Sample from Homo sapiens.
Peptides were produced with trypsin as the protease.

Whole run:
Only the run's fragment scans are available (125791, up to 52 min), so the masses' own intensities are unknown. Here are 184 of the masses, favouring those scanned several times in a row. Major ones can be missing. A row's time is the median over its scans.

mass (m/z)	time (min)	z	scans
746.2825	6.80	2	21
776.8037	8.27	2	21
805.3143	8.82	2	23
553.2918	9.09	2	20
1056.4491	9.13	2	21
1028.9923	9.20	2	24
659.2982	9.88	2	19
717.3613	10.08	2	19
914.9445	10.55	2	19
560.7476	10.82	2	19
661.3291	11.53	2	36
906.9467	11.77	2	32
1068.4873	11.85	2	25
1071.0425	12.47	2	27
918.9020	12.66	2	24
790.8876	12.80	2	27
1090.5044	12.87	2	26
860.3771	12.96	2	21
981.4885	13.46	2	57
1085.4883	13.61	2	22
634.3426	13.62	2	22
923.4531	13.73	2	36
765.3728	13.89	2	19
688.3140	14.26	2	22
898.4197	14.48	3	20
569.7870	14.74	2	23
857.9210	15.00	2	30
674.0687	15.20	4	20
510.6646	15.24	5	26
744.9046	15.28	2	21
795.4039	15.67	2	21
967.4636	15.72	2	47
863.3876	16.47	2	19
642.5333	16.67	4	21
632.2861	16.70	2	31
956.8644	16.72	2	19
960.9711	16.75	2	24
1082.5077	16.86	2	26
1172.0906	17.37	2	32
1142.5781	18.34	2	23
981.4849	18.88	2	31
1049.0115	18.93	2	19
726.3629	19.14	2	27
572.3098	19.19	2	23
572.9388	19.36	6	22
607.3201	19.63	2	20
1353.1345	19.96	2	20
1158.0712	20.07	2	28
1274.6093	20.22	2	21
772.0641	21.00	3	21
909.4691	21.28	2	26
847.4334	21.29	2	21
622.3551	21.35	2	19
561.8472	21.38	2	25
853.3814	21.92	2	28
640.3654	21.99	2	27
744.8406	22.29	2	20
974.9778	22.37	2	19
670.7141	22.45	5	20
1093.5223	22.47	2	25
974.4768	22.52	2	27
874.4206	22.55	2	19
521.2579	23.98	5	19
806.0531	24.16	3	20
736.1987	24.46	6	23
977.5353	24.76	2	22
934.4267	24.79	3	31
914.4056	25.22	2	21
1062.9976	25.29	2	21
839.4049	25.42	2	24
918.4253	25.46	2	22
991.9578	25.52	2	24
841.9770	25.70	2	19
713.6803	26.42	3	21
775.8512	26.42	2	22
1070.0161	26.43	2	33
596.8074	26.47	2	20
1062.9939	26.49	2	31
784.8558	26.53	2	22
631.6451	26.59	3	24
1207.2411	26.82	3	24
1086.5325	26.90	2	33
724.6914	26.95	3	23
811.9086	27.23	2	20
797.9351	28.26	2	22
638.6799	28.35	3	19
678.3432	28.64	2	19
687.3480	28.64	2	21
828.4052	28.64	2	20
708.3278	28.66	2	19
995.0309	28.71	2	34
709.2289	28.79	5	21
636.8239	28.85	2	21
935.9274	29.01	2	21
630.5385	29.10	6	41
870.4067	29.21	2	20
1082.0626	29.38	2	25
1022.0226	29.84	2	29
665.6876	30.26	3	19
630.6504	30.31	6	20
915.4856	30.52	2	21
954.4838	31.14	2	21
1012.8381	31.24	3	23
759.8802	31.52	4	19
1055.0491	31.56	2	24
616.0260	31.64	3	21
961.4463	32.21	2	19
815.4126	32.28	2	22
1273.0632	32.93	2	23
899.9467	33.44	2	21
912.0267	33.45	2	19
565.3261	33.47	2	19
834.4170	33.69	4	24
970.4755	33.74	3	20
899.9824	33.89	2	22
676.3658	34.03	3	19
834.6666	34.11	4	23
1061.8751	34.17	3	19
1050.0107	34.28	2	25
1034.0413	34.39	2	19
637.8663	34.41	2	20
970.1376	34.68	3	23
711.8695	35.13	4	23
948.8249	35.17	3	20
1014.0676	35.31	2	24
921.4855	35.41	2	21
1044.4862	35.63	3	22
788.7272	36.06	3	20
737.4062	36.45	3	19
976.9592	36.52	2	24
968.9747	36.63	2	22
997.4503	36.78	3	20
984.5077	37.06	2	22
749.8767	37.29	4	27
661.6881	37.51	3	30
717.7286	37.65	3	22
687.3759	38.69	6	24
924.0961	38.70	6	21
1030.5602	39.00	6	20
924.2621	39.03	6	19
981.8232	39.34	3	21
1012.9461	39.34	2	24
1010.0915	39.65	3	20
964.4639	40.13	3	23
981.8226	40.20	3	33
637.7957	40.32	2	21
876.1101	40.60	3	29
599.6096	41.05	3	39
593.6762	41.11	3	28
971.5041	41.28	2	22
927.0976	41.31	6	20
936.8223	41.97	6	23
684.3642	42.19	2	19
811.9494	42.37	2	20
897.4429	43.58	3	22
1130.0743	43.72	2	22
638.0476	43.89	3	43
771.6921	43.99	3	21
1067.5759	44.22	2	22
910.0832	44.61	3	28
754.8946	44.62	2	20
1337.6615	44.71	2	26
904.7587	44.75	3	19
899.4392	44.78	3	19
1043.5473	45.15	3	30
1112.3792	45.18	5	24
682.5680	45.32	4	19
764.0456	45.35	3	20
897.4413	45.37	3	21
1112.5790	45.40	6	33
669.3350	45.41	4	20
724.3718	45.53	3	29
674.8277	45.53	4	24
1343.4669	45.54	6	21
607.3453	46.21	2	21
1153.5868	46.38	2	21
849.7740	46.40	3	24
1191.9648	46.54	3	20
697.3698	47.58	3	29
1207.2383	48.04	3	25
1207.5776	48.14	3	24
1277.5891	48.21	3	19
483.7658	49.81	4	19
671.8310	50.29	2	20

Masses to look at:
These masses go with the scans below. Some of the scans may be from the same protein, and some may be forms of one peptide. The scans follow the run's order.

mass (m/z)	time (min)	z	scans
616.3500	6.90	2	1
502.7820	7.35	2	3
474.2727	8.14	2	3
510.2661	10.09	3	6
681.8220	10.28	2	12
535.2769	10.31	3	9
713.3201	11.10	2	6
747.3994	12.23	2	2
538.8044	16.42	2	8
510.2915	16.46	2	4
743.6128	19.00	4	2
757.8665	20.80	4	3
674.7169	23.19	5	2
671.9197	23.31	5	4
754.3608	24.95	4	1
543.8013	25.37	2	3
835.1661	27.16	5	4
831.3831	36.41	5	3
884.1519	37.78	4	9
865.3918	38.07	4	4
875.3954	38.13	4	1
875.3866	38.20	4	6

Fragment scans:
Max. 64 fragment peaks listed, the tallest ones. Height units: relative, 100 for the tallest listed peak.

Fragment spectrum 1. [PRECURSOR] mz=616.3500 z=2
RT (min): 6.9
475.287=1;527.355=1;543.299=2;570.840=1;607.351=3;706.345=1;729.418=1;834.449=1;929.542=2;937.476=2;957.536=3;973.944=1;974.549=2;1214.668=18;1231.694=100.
Assignments:
1231.694: prec
957.536: b8
607.351: prec-H2O++
543.299: b9++
706.345: y6
475.287: y4
834.449: y7
Call: QRLKC[Carbamidomethyl]ASLQK 90%

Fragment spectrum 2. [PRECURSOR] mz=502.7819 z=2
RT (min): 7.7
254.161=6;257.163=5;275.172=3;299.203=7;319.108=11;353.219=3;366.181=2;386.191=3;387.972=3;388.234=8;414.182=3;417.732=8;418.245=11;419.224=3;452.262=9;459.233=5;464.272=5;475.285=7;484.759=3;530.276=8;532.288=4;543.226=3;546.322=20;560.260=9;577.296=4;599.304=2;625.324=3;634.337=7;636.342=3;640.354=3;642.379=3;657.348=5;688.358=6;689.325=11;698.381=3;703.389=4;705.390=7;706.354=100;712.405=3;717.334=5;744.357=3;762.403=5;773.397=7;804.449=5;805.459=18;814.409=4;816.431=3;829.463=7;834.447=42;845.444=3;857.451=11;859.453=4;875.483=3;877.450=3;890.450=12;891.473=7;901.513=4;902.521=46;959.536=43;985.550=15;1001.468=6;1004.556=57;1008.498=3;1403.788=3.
Against scan 1, the neutral mass is about 227.14 Da lighter. The peaks in common include scan 1's y4, y6 and y7.
Assignments:
706.354: y6
1004.556: prec
834.447: y7
546.322: y5
689.325: y6-NH3
319.108: C[Carbamidomethyl]AS internal
417.732: y7++
530.276: b4
299.203: b2
475.285: y4
688.358: y6-H2O
459.233: b3
816.431: y7-H2O
275.172: y2
599.304: b5-H2O
Call: [Carbamidomethyl]-LKC[Carbamidomethyl]ASLQK 85%

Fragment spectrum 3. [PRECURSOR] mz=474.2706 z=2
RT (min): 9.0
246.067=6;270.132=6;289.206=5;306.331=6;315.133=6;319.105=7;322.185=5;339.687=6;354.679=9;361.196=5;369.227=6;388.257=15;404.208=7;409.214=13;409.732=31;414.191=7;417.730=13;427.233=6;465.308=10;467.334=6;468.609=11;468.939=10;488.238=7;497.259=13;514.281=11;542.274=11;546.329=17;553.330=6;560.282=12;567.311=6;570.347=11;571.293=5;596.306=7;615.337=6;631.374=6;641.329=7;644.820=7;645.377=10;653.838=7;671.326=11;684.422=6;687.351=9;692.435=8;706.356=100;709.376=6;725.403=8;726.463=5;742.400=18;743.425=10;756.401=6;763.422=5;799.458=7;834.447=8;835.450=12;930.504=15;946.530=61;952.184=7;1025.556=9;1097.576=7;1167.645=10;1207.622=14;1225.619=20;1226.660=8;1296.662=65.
Relative to scan 2, this peptide measures about 57.02 Da lighter. Recurring here: that scan's y5, y6, y7 and y7++.
Assignments:
706.356: y6
546.329: y5
388.257: y3
409.214: y7-NH3++
417.730: y7++
560.282: b5
542.274: b5-H2O
834.447: y7
319.105: C[Carbamidomethyl]AS internal
Call: LKC[Carbamidomethyl]ASLQK 99%

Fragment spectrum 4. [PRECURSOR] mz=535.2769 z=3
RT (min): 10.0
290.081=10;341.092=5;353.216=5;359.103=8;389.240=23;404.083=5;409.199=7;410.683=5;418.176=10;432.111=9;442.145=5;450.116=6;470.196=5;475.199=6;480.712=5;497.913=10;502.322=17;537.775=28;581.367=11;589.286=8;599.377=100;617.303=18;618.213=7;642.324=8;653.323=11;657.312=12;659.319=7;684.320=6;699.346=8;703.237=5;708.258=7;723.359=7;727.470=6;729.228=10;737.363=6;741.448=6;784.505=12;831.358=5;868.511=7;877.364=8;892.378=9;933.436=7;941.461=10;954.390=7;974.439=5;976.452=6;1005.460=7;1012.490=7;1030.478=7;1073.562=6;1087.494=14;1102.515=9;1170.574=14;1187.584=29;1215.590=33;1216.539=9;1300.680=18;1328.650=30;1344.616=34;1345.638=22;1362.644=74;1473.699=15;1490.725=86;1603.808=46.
Assignments: no assignments
Call: unidentified

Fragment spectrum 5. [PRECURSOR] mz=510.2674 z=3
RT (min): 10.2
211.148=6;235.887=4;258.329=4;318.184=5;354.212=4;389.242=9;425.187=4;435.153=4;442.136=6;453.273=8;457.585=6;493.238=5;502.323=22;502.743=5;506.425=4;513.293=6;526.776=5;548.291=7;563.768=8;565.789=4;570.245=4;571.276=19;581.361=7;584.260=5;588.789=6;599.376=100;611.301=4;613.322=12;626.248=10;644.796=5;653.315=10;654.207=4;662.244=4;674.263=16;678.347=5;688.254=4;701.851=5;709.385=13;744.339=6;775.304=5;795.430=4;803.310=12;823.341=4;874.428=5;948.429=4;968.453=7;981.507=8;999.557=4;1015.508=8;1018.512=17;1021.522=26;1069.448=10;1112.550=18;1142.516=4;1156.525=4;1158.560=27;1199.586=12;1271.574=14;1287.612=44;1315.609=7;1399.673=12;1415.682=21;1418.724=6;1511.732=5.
Assignments: no assignments
Call: not identified

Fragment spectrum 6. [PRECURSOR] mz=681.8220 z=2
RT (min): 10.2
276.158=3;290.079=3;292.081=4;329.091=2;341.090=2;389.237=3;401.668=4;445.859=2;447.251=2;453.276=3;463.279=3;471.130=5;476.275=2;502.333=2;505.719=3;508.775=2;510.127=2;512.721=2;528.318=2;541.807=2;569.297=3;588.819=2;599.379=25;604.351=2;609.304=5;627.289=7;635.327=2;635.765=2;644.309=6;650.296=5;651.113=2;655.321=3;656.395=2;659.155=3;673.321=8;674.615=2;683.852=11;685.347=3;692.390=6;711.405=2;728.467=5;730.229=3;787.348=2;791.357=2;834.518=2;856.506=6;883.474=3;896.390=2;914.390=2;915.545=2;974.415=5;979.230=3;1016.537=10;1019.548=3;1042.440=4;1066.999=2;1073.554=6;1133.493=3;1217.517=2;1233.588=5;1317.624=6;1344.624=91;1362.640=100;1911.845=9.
Assignments:
1362.640: prec
599.379: y5
1016.537: y8
673.321: prec-NH3++
856.506: y7
974.415: b7
389.237: y3
276.158: y2
502.333: y4
329.091: b2-H2O
508.775: y8++
Call: [Carbamidomethyl]-EC[Carbamidomethyl]C[Carbamidomethyl]EKPLLEK 25% / E[Carbamidomethyl]C[Carbamidomethyl]C[Carbamidomethyl]EKPLLEK 15%
The doubt is over which residue is modified.

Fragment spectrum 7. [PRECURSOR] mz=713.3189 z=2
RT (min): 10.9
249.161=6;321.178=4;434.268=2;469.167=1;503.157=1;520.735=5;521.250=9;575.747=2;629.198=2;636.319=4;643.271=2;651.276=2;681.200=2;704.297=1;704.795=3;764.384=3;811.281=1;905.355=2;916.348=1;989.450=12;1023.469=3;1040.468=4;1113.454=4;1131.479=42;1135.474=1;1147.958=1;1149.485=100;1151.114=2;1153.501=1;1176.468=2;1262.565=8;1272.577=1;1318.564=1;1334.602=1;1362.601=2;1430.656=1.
Assignments:
1149.485: y10
1131.479: y10-H2O
989.450: y9
1262.565: y11
249.161: a2
321.178: y3
636.319: y6
764.384: y7
704.795: prec-NH3++
905.355: b7
434.268: y4
469.167: E[Dehydrated]NQD internal
Call: YIC[Carbamidomethyl]E[Dehydrated]NQDSISSK 85%

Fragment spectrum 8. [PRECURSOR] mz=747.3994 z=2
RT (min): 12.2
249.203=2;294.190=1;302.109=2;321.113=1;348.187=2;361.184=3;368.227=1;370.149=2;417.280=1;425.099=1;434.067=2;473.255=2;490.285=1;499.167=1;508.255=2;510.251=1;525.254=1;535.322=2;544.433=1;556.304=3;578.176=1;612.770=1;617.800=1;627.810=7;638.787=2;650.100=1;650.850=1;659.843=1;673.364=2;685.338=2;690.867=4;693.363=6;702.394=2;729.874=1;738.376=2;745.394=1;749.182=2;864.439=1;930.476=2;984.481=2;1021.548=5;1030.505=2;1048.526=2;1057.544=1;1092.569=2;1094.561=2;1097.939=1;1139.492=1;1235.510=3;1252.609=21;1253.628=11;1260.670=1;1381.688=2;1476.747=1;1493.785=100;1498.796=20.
Relative to scan 3, this peptide measures about 546.26 Da heavier. Shifted by that mass, divided by the ion's charge: scan 3's y5 to 1092.569 (y9 here), y6 to 1252.609 (y10 here), y7++ to 690.867 (y11++ here).
Assignments:
1493.785: prec
1252.609: y10
693.363: y5
1021.548: y8
690.867: y11++
361.184: y3
1092.569: y9
473.255: b4
508.255: y4
673.364: b6
617.800: y10-H2O++
Call: LKC[Carbamidomethyl]ASLQK[Carbamidomethyl]FGER 70%

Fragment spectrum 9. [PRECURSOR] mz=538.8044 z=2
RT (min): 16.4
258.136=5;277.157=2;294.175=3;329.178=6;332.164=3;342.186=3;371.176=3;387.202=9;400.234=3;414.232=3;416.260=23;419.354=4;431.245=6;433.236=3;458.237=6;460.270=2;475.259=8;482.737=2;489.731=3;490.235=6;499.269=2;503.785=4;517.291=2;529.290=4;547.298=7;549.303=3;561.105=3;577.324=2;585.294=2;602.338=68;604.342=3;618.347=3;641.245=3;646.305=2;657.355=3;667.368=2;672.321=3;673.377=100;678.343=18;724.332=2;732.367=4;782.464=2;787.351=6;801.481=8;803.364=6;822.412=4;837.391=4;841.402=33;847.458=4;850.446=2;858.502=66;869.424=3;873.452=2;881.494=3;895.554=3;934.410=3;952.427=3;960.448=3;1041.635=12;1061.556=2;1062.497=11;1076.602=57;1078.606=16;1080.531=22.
Assignments:
673.377: y6
602.338: y5
858.502: y7
1076.602: prec
416.260: y4
387.202: b3-NH3
475.259: b4
458.237: b4-NH3
Call: AFK[Carbamidomethyl]AWAVAR 40% / [Carbamidomethyl]-AFKAWAVAR 10%
The doubt is over which residue is modified.

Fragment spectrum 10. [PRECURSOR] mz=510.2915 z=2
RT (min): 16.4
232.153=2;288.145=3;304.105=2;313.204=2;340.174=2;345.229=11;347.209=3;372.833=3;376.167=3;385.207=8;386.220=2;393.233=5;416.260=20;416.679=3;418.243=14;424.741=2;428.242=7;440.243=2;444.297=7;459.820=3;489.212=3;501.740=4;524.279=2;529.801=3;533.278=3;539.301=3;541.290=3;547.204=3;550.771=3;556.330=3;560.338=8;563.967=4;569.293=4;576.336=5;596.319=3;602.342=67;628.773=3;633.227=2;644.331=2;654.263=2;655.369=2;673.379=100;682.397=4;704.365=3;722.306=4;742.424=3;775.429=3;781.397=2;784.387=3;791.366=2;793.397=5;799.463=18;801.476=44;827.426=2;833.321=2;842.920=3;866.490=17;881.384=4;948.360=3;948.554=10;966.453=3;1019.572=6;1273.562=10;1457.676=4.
Assignments:
673.379: y6
602.342: y5
801.476: y7
416.260: y4
418.243: b4
345.229: y3
948.554: y8
347.209: b3
386.220: KAW internal
Call: AFKAWAVAR 99%
Likely co-fragmented peptide: KPVDEYKDC[Carbamidomethyl]HLAQVPSHTVVAR (5+, m/z 510.66): y4 444.297, b5 569.293, y6 682.397, y8 866.490

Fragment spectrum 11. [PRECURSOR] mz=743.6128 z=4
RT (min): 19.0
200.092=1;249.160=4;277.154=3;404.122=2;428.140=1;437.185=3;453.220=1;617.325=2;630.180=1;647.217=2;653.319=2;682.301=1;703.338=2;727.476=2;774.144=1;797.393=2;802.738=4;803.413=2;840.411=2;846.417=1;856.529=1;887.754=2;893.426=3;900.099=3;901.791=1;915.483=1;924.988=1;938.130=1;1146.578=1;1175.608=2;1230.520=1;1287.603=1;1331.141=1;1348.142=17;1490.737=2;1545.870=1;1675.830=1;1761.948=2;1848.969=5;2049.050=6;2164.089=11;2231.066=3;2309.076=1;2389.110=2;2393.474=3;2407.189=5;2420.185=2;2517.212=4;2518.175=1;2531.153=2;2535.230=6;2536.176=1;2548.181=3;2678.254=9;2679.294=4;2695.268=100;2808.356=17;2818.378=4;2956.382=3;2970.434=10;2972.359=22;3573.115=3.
Relative to scan 7, the neutral mass is about 1545.80 Da heavier. Moved by the same mass: that scan's y9 to 2535.230 (y21 here), y10 to 2695.268 (y22 here), y11 to 2808.356 (y23 here).
Assignments:
2695.268: y22
1348.142: y22++
2808.356: y23
2164.089: y18
2678.254: b22-H2O
2049.050: y17
2535.230: y21
1848.969: y15
249.160: a2
802.738: y20+++
2517.212: y21-H2O
2679.294: b22-NH3
437.185: b3
277.154: b2
727.476: y6
653.319: y10++
404.122: C[Carbamidomethyl]EN internal
1761.948: y14
924.988: y15++
1146.578: y19++
856.529: y7
2518.175: y21-NH3
1287.603: y10-H2O
Call: YIC[Carbamidomethyl]ENQDSISSKLKEC[Carbamidomethyl]C[Carbamidomethyl]EKPLLEK 99%

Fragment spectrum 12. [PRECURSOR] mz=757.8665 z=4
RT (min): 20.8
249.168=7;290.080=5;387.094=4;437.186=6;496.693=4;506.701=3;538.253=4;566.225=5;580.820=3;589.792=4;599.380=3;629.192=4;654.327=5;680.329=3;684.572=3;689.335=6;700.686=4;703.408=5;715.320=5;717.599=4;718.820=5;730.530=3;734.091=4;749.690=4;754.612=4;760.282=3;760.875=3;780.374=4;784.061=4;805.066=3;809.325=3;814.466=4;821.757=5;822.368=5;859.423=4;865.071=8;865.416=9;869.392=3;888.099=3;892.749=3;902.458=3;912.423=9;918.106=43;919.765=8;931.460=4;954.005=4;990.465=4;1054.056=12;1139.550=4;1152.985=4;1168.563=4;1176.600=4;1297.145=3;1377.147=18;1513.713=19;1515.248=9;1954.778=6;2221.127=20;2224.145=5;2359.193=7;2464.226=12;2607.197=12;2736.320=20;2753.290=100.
Assignments: no assignments
Call: not identified

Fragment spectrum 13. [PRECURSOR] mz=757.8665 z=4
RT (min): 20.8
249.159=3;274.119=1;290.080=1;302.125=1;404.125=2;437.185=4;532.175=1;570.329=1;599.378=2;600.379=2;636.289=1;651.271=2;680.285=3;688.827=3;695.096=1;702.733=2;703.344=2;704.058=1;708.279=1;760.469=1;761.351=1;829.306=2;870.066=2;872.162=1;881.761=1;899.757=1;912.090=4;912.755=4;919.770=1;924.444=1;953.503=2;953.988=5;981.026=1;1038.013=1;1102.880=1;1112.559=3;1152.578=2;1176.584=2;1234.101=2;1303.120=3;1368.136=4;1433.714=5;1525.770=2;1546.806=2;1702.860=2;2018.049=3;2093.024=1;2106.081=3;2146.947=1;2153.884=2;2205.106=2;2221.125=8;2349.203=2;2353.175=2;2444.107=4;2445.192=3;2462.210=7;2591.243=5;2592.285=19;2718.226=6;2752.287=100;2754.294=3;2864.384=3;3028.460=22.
Assignments:
2752.287: y22
3028.460: prec
2592.285: y21
2221.125: y18
1433.714: y11
1368.136: b22-H2O++
437.185: b3
2445.192: y20-H2O
688.827: y22++++
249.159: a2
2106.081: y17
1546.806: y12
2349.203: y19
953.503: y15++
1176.584: y9
404.125: C[Carbamidomethyl]EN internal
599.378: y5
290.080: C[Carbamidomethyl]E internal
Call: YIC[Carbamidomethyl]ENQDSISSK[Carbamidomethyl]LKEC[Carbamidomethyl]C[Carbamidomethyl]EKPLLEK 35%

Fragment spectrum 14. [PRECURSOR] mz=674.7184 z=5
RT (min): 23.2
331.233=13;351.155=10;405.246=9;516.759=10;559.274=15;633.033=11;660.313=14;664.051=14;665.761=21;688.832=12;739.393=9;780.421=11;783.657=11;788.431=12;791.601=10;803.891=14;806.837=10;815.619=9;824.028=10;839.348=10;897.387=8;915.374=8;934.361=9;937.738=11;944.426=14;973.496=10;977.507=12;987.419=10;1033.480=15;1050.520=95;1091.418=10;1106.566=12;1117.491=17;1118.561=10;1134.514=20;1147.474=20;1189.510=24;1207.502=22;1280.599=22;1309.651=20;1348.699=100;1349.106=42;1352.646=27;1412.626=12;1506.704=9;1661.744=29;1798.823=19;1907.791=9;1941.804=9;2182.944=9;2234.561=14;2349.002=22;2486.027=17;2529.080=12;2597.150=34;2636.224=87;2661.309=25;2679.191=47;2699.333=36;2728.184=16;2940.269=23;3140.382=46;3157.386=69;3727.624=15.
Assignments:
3157.386: y27
2679.191: b23-H2O
3140.382: y27-NH3
1349.106: b23++
2349.002: y20
1134.514: y10
1798.823: y16
2486.027: y21
1117.491: y10-NH3
331.233: y3
688.832: y12++
788.431: y7
783.657: y20+++
1118.561: b19++
Call: LVTDLTK[Methyl]VHTEC[Carbamidomethyl]C[Carbamidomethyl]HGDLLEC[Carbamidomethyl]ADDRADLAK 15% / LVTD[Methyl]LTKVHTEC[Carbamidomethyl]C[Carbamidomethyl]HGDLLEC[Carbamidomethyl]ADDRADLAK 10% / LVTDLTKVHTE[Methyl]C[Carbamidomethyl]C[Carbamidomethyl]HGDLLEC[Carbamidomethyl]ADDRADLAK 5%
The doubt is over which residue is modified.

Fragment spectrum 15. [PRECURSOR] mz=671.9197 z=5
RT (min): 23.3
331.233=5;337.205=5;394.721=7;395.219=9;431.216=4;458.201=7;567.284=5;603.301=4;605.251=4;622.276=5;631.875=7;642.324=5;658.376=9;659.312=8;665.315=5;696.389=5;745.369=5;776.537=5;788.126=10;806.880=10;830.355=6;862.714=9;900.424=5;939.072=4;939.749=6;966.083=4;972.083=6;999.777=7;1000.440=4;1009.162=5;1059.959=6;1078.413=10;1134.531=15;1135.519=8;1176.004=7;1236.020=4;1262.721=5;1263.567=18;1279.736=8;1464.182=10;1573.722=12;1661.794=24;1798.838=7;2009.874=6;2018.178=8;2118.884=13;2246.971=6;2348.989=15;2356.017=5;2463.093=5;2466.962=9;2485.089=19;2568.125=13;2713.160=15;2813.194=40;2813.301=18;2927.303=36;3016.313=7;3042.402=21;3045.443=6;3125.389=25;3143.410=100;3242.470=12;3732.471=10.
Assignments:
3143.410: y27
2927.303: y25
3125.389: y27-H2O
1661.794: y15
3042.402: y26
1263.567: y11
2713.160: y23
1134.531: y10
2348.989: y20
2118.884: y18
2568.125: b22
3242.470: y28
1464.182: y25++
394.721: y7++
458.201: ADDR internal
1798.838: y16
1059.959: y18++
745.369: y13++
337.205: y6++
331.233: y3
431.216: TDLT internal
Call: LVTDLTKVHTEC[Carbamidomethyl]C[Carbamidomethyl]HGDLLEC[Carbamidomethyl]ADDRADLAK 99%

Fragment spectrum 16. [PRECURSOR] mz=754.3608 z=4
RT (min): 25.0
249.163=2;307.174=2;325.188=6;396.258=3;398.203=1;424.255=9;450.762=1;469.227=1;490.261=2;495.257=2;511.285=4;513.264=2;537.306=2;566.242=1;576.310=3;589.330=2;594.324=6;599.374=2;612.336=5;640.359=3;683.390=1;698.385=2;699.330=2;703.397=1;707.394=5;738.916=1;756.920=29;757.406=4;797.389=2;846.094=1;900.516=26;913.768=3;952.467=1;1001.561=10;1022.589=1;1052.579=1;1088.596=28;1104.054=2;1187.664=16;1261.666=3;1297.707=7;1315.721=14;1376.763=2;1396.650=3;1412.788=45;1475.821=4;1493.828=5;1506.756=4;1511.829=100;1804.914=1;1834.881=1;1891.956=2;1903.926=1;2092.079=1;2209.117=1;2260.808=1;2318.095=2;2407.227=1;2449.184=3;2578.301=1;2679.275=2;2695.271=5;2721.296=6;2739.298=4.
Assignments:
2721.296: b22-H2O
2739.298: b22
913.768: b22+++
2449.184: y20
599.374: y5
1891.956: y15
2318.095: y19-NH3
1104.054: y18++
249.163: a2
2092.079: y17
1804.914: y14
Call: YIC[Carbamidomethyl]ENQDSISSK[Carbamyl]LKEC[Carbamidomethyl]C[Carbamidomethyl]EKPLLEK 15% / YIC[Carbamidomethyl]ENQDSISSKLK[Carbamyl]EC[Carbamidomethyl]C[Carbamidomethyl]EKPLLEK 15% / YIC[Carbamidomethyl]ENQDSISSKLKEC[Carbamidomethyl]C[Carbamidomethyl]EK[Carbamyl]PLLEK 10%
The doubt is over which residue is modified.

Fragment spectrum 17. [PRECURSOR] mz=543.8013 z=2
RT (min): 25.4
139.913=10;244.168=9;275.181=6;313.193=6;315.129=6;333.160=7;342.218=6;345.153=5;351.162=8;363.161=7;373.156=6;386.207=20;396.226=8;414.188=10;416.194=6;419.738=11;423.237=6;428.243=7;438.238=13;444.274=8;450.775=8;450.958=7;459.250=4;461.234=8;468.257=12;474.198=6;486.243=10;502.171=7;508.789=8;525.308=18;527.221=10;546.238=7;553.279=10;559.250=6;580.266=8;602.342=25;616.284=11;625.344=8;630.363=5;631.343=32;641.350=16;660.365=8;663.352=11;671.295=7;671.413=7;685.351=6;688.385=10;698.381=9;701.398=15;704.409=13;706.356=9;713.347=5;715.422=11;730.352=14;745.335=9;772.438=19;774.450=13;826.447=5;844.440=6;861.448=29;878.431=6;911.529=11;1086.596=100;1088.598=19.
Assignments:
1086.596: prec
386.207: b4
772.438: y7
701.398: y6
730.352: b7
244.168: y2
450.775: y8++
630.363: y5
Call: ADKAAC[Carbamidomethyl]LLPK 85%

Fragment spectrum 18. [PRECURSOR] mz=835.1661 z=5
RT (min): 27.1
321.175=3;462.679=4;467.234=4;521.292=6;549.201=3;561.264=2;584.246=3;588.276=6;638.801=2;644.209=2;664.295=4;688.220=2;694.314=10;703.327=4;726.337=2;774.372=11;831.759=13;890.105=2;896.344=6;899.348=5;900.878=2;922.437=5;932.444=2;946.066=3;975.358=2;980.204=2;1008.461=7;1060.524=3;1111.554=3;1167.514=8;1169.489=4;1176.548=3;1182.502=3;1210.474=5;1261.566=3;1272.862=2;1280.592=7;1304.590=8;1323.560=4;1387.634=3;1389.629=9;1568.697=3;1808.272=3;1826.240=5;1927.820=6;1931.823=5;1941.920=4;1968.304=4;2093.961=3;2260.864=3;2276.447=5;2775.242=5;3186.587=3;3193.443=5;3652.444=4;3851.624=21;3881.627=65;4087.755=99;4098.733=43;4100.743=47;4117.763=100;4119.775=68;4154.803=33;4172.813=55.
Assignments:
3851.624: b31
831.759: prec-NH3^5
1167.514: y10
1008.461: y16-NH3++
1280.592: y11
521.292: y5
1826.240: b29++
899.348: b15++
467.234: b4
462.679: b7++
1968.304: y32++
584.246: y10++
1182.502: y29+++
321.175: y3
Call: VHTEC[Carbamidomethyl]C[Carbamidomethyl]HGDLLEC[Carbamidomethyl]ADDRADLAK[Hex]YIC[Carbamidomethyl]ENQDSISSK 30%

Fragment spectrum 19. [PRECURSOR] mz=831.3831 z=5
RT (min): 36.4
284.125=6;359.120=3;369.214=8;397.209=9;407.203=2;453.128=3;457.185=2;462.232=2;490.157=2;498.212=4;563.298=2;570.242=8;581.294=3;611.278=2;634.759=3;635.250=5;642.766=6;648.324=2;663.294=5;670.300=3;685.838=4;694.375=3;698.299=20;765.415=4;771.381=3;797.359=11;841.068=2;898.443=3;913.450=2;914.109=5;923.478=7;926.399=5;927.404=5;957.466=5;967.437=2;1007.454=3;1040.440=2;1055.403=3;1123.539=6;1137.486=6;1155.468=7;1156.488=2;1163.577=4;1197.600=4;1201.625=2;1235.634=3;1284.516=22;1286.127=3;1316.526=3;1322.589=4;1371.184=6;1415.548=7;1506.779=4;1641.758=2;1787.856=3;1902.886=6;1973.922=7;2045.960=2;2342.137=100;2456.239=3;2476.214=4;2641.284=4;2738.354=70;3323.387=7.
Assignments:
2342.137: y21
2738.354: y25
1284.516: b11
698.299: b6
797.359: b7
397.209: PADL internal
369.214: PSLA internal
1973.922: y17
1155.468: b10
1415.548: b12
642.766: b11++
1902.886: y16
284.125: PAD internal
927.404: b8 13C
926.399: b8
2641.284: y24
498.212: b4
1787.856: y15
581.294: y5
670.300: a6
771.381: y13++
359.120: END internal
913.450: y25+++
1040.440: b9
490.157: NDEM internal
Call: SHC[Carbamidomethyl]IAEVENDEMPADLPSLAADFVESKDVC[Carbamidomethyl]KNYAEAK 90%

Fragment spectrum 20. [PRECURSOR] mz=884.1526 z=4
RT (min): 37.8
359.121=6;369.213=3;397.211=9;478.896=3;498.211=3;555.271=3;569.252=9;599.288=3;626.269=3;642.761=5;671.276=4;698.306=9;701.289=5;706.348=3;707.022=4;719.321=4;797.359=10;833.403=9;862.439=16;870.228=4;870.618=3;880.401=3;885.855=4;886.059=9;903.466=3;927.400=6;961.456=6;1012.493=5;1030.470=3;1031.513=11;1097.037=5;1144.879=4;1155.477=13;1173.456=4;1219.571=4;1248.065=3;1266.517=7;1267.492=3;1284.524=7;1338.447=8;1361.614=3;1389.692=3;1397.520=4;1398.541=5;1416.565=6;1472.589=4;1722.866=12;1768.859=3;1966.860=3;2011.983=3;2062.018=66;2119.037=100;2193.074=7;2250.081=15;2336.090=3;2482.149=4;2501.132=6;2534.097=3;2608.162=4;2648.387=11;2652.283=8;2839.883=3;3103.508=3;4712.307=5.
Assignments:
2119.037: y19
2250.081: y20
1155.477: b10
1722.866: y15
797.359: b7
569.252: b5
698.306: b6
397.211: PADL internal
1266.517: b11-H2O
1284.524: b11
359.121: END internal
642.761: b11++
1398.541: b12-NH3
2608.162: y23
707.022: y19+++
1397.520: b12-H2O
1267.492: b11-NH3
1248.065: b23-H2O++
369.213: PSLA internal
498.211: b4
706.348: y5
Call: SHC[Carbamidomethyl]IAEVENDEMPADLPSLAADFVESK[Carbamidomethyl]DVC[Carbamidomethyl]K 15% / SHC[Carbamidomethyl]IAEVENDEM[Carbamidomethyl]PADLPSLAADFVESKDVC[Carbamidomethyl]K 10% / SHC[Carbamidomethyl]IAEVENDEMPADLPSLAADFVESKD[Carbamidomethyl]VC[Carbamidomethyl]K 10%
The doubt is over which residue is modified.

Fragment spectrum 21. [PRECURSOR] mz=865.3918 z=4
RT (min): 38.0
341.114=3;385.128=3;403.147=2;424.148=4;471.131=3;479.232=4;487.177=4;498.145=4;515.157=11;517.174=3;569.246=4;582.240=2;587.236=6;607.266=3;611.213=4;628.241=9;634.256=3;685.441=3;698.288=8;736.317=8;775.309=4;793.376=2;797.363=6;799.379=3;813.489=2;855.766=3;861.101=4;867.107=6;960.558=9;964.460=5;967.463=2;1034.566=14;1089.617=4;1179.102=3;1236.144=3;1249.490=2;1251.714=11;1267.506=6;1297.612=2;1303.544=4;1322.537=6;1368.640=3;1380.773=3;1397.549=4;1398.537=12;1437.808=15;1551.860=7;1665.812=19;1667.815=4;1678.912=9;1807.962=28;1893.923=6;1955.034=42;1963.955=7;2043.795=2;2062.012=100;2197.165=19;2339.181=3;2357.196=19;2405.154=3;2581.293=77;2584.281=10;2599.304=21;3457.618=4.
Assignments:
2062.012: y19
1665.812: y15
698.288: b6
797.363: b7
1893.923: y17
964.460: y8
1397.549: b12
569.246: b5
385.128: b3
1368.640: y12
1297.612: y11
1249.490: b11-NH3
Call: SHC[Carbamidomethyl]IAEVENDE[Dehydrated]MPADLPSLAADFVESKDVC[Carbamidomethyl]K 15% / SHC[Carbamidomethyl]IAEVE[Dehydrated]NDEMPADLPSLAADFVESKDVC[Carbamidomethyl]K 15% / SHC[Carbamidomethyl]IAEVEND[Dehydrated]EMPADLPSLAADFVESKDVC[Carbamidomethyl]K 15%
The doubt is over which residue is modified.

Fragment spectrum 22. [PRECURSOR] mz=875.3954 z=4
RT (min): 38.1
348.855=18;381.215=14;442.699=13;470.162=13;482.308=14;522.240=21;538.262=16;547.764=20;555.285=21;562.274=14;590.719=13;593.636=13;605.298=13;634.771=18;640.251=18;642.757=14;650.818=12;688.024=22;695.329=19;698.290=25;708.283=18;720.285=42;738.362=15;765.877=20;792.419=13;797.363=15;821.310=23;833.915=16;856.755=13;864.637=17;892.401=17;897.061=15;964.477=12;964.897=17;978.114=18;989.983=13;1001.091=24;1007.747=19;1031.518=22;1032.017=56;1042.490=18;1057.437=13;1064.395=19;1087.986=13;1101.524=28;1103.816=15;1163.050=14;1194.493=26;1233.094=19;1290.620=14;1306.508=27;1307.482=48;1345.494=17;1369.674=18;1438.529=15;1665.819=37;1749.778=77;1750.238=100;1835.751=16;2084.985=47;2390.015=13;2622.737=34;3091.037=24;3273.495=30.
Assignments:
1749.778: prec++
1665.819: y15
1194.493: b22++
698.290: b6
547.764: y9-NH3++
695.329: y19+++
708.283: b12++
1042.490: y19++
797.363: b7
642.757: b11++
1057.437: b19-NH3++
593.636: y16+++
964.477: y8
Call: SHC[Carbamidomethyl]IAEVENDEMPADLPSLAADFVESKDVC[Carbamidomethyl]K + a sodium ion in place of a proton (+21.982 Da) (site open) 40%

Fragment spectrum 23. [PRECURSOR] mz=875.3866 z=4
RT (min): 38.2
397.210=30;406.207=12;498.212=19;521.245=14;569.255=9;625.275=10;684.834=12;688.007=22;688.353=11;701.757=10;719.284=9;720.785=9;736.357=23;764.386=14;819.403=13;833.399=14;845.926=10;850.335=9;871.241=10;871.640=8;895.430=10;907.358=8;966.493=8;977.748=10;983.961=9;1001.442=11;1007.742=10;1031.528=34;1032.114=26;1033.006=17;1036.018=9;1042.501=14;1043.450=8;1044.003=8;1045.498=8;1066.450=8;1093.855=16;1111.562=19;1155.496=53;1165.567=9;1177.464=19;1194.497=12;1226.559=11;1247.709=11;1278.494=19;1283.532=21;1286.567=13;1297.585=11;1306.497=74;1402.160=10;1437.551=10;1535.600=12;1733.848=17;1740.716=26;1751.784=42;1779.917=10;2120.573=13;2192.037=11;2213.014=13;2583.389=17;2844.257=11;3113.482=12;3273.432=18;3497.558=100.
Assignments:
1306.497: b11
1155.496: b10
1031.528: y19++
397.210: PADL internal
736.357: y6
688.007: y19+++
1111.562: y9
498.212: b4
1278.494: a11
833.399: y15++
521.245: y4
1194.497: b22++
684.834: y12++
406.207: y3
1297.585: y11
1226.559: y10
1437.551: b12
569.255: b5
719.284: b12++
Call: SHC[Carbamidomethyl]IAEVENDEMPADLPSLAADFVESKDVC[Carbamidomethyl]K and a sodium ion in place of a proton (+21.982 Da), position not fixed by the fragments 40%

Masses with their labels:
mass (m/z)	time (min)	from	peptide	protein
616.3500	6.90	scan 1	QRLKC[Carbamidomethyl]ASLQK	ALB
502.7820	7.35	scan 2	[Carbamidomethyl]-LKC[Carbamidomethyl]ASLQK	ALB
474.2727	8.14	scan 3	LKC[Carbamidomethyl]ASLQK	ALB
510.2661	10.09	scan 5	unknown	-
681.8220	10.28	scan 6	[Carbamidomethyl]-EC[Carbamidomethyl]C[Carbamidomethyl]EKPLLEK (only a guess)	ALB, if the peptide is right
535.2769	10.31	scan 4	unknown	-
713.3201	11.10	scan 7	YIC[Carbamidomethyl]E[Dehydrated]NQDSISSK	ALB
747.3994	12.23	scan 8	LKC[Carbamidomethyl]ASLQK[Carbamidomethyl]FGER (uncertain)	ALB, if the peptide is right
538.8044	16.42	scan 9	AFK[Carbamidomethyl]AWAVAR (only a guess)	ALB, if the peptide is right
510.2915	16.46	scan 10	AFKAWAVAR	ALB
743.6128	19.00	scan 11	YIC[Carbamidomethyl]ENQDSISSKLKEC[Carbamidomethyl]C[Carbamidomethyl]EKPLLEK	ALB
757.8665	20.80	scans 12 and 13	YIC[Carbamidomethyl]ENQDSISSK[Carbamidomethyl]LKEC[Carbamidomethyl]C[Carbamidomethyl]EKPLLEK (only a guess)	ALB, if the peptide is right
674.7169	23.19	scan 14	LVTDLTK[Methyl]VHTEC[Carbamidomethyl]C[Carbamidomethyl]HGDLLEC[Carbamidomethyl]ADDRADLAK (only a guess)	ALB, if the peptide is right
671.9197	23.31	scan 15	LVTDLTKVHTEC[Carbamidomethyl]C[Carbamidomethyl]HGDLLEC[Carbamidomethyl]ADDRADLAK	ALB
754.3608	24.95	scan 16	YIC[Carbamidomethyl]ENQDSISSK[Carbamyl]LKEC[Carbamidomethyl]C[Carbamidomethyl]EKPLLEK (only a guess)	ALB, if the peptide is right
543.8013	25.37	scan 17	ADKAAC[Carbamidomethyl]LLPK	ALB
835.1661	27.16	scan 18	VHTEC[Carbamidomethyl]C[Carbamidomethyl]HGDLLEC[Carbamidomethyl]ADDRADLAK[Hex]YIC[Carbamidomethyl]ENQDSISSK (only a guess)	ALB, if the peptide is right
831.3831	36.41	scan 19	SHC[Carbamidomethyl]IAEVENDEMPADLPSLAADFVESKDVC[Carbamidomethyl]KNYAEAK	ALB
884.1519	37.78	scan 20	SHC[Carbamidomethyl]IAEVENDEMPADLPSLAADFVESK[Carbamidomethyl]DVC[Carbamidomethyl]K (only a guess)	ALB, if the peptide is right
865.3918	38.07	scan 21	SHC[Carbamidomethyl]IAEVENDE[Dehydrated]MPADLPSLAADFVESKDVC[Carbamidomethyl]K (only a guess)	ALB, if the peptide is right
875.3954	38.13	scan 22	SHC[Carbamidomethyl]IAEVENDEMPADLPSLAADFVESKDVC[Carbamidomethyl]K with a sodium ion in place of a proton (+21.982 Da) (unlocalised) (only a guess)	ALB, if the peptide is right
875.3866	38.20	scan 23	SHC[Carbamidomethyl]IAEVENDEMPADLPSLAADFVESKDVC[Carbamidomethyl]K + a sodium ion in place of a proton (+21.982 Da) (site open) (only a guess)	ALB, if the peptide is right

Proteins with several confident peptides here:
- Scans 1, 2, 3, 7, 10, 11, 15, 17 and 19: 8 peptides of Albumin (ALB, P02768). These scans cover residues 196-205, 220-229, 234-242 and 258-347 of its 609 residues. Scans 6, 8, 9, 13, 14, 16, 18, 20, 21, 22 and 23 may belong here too.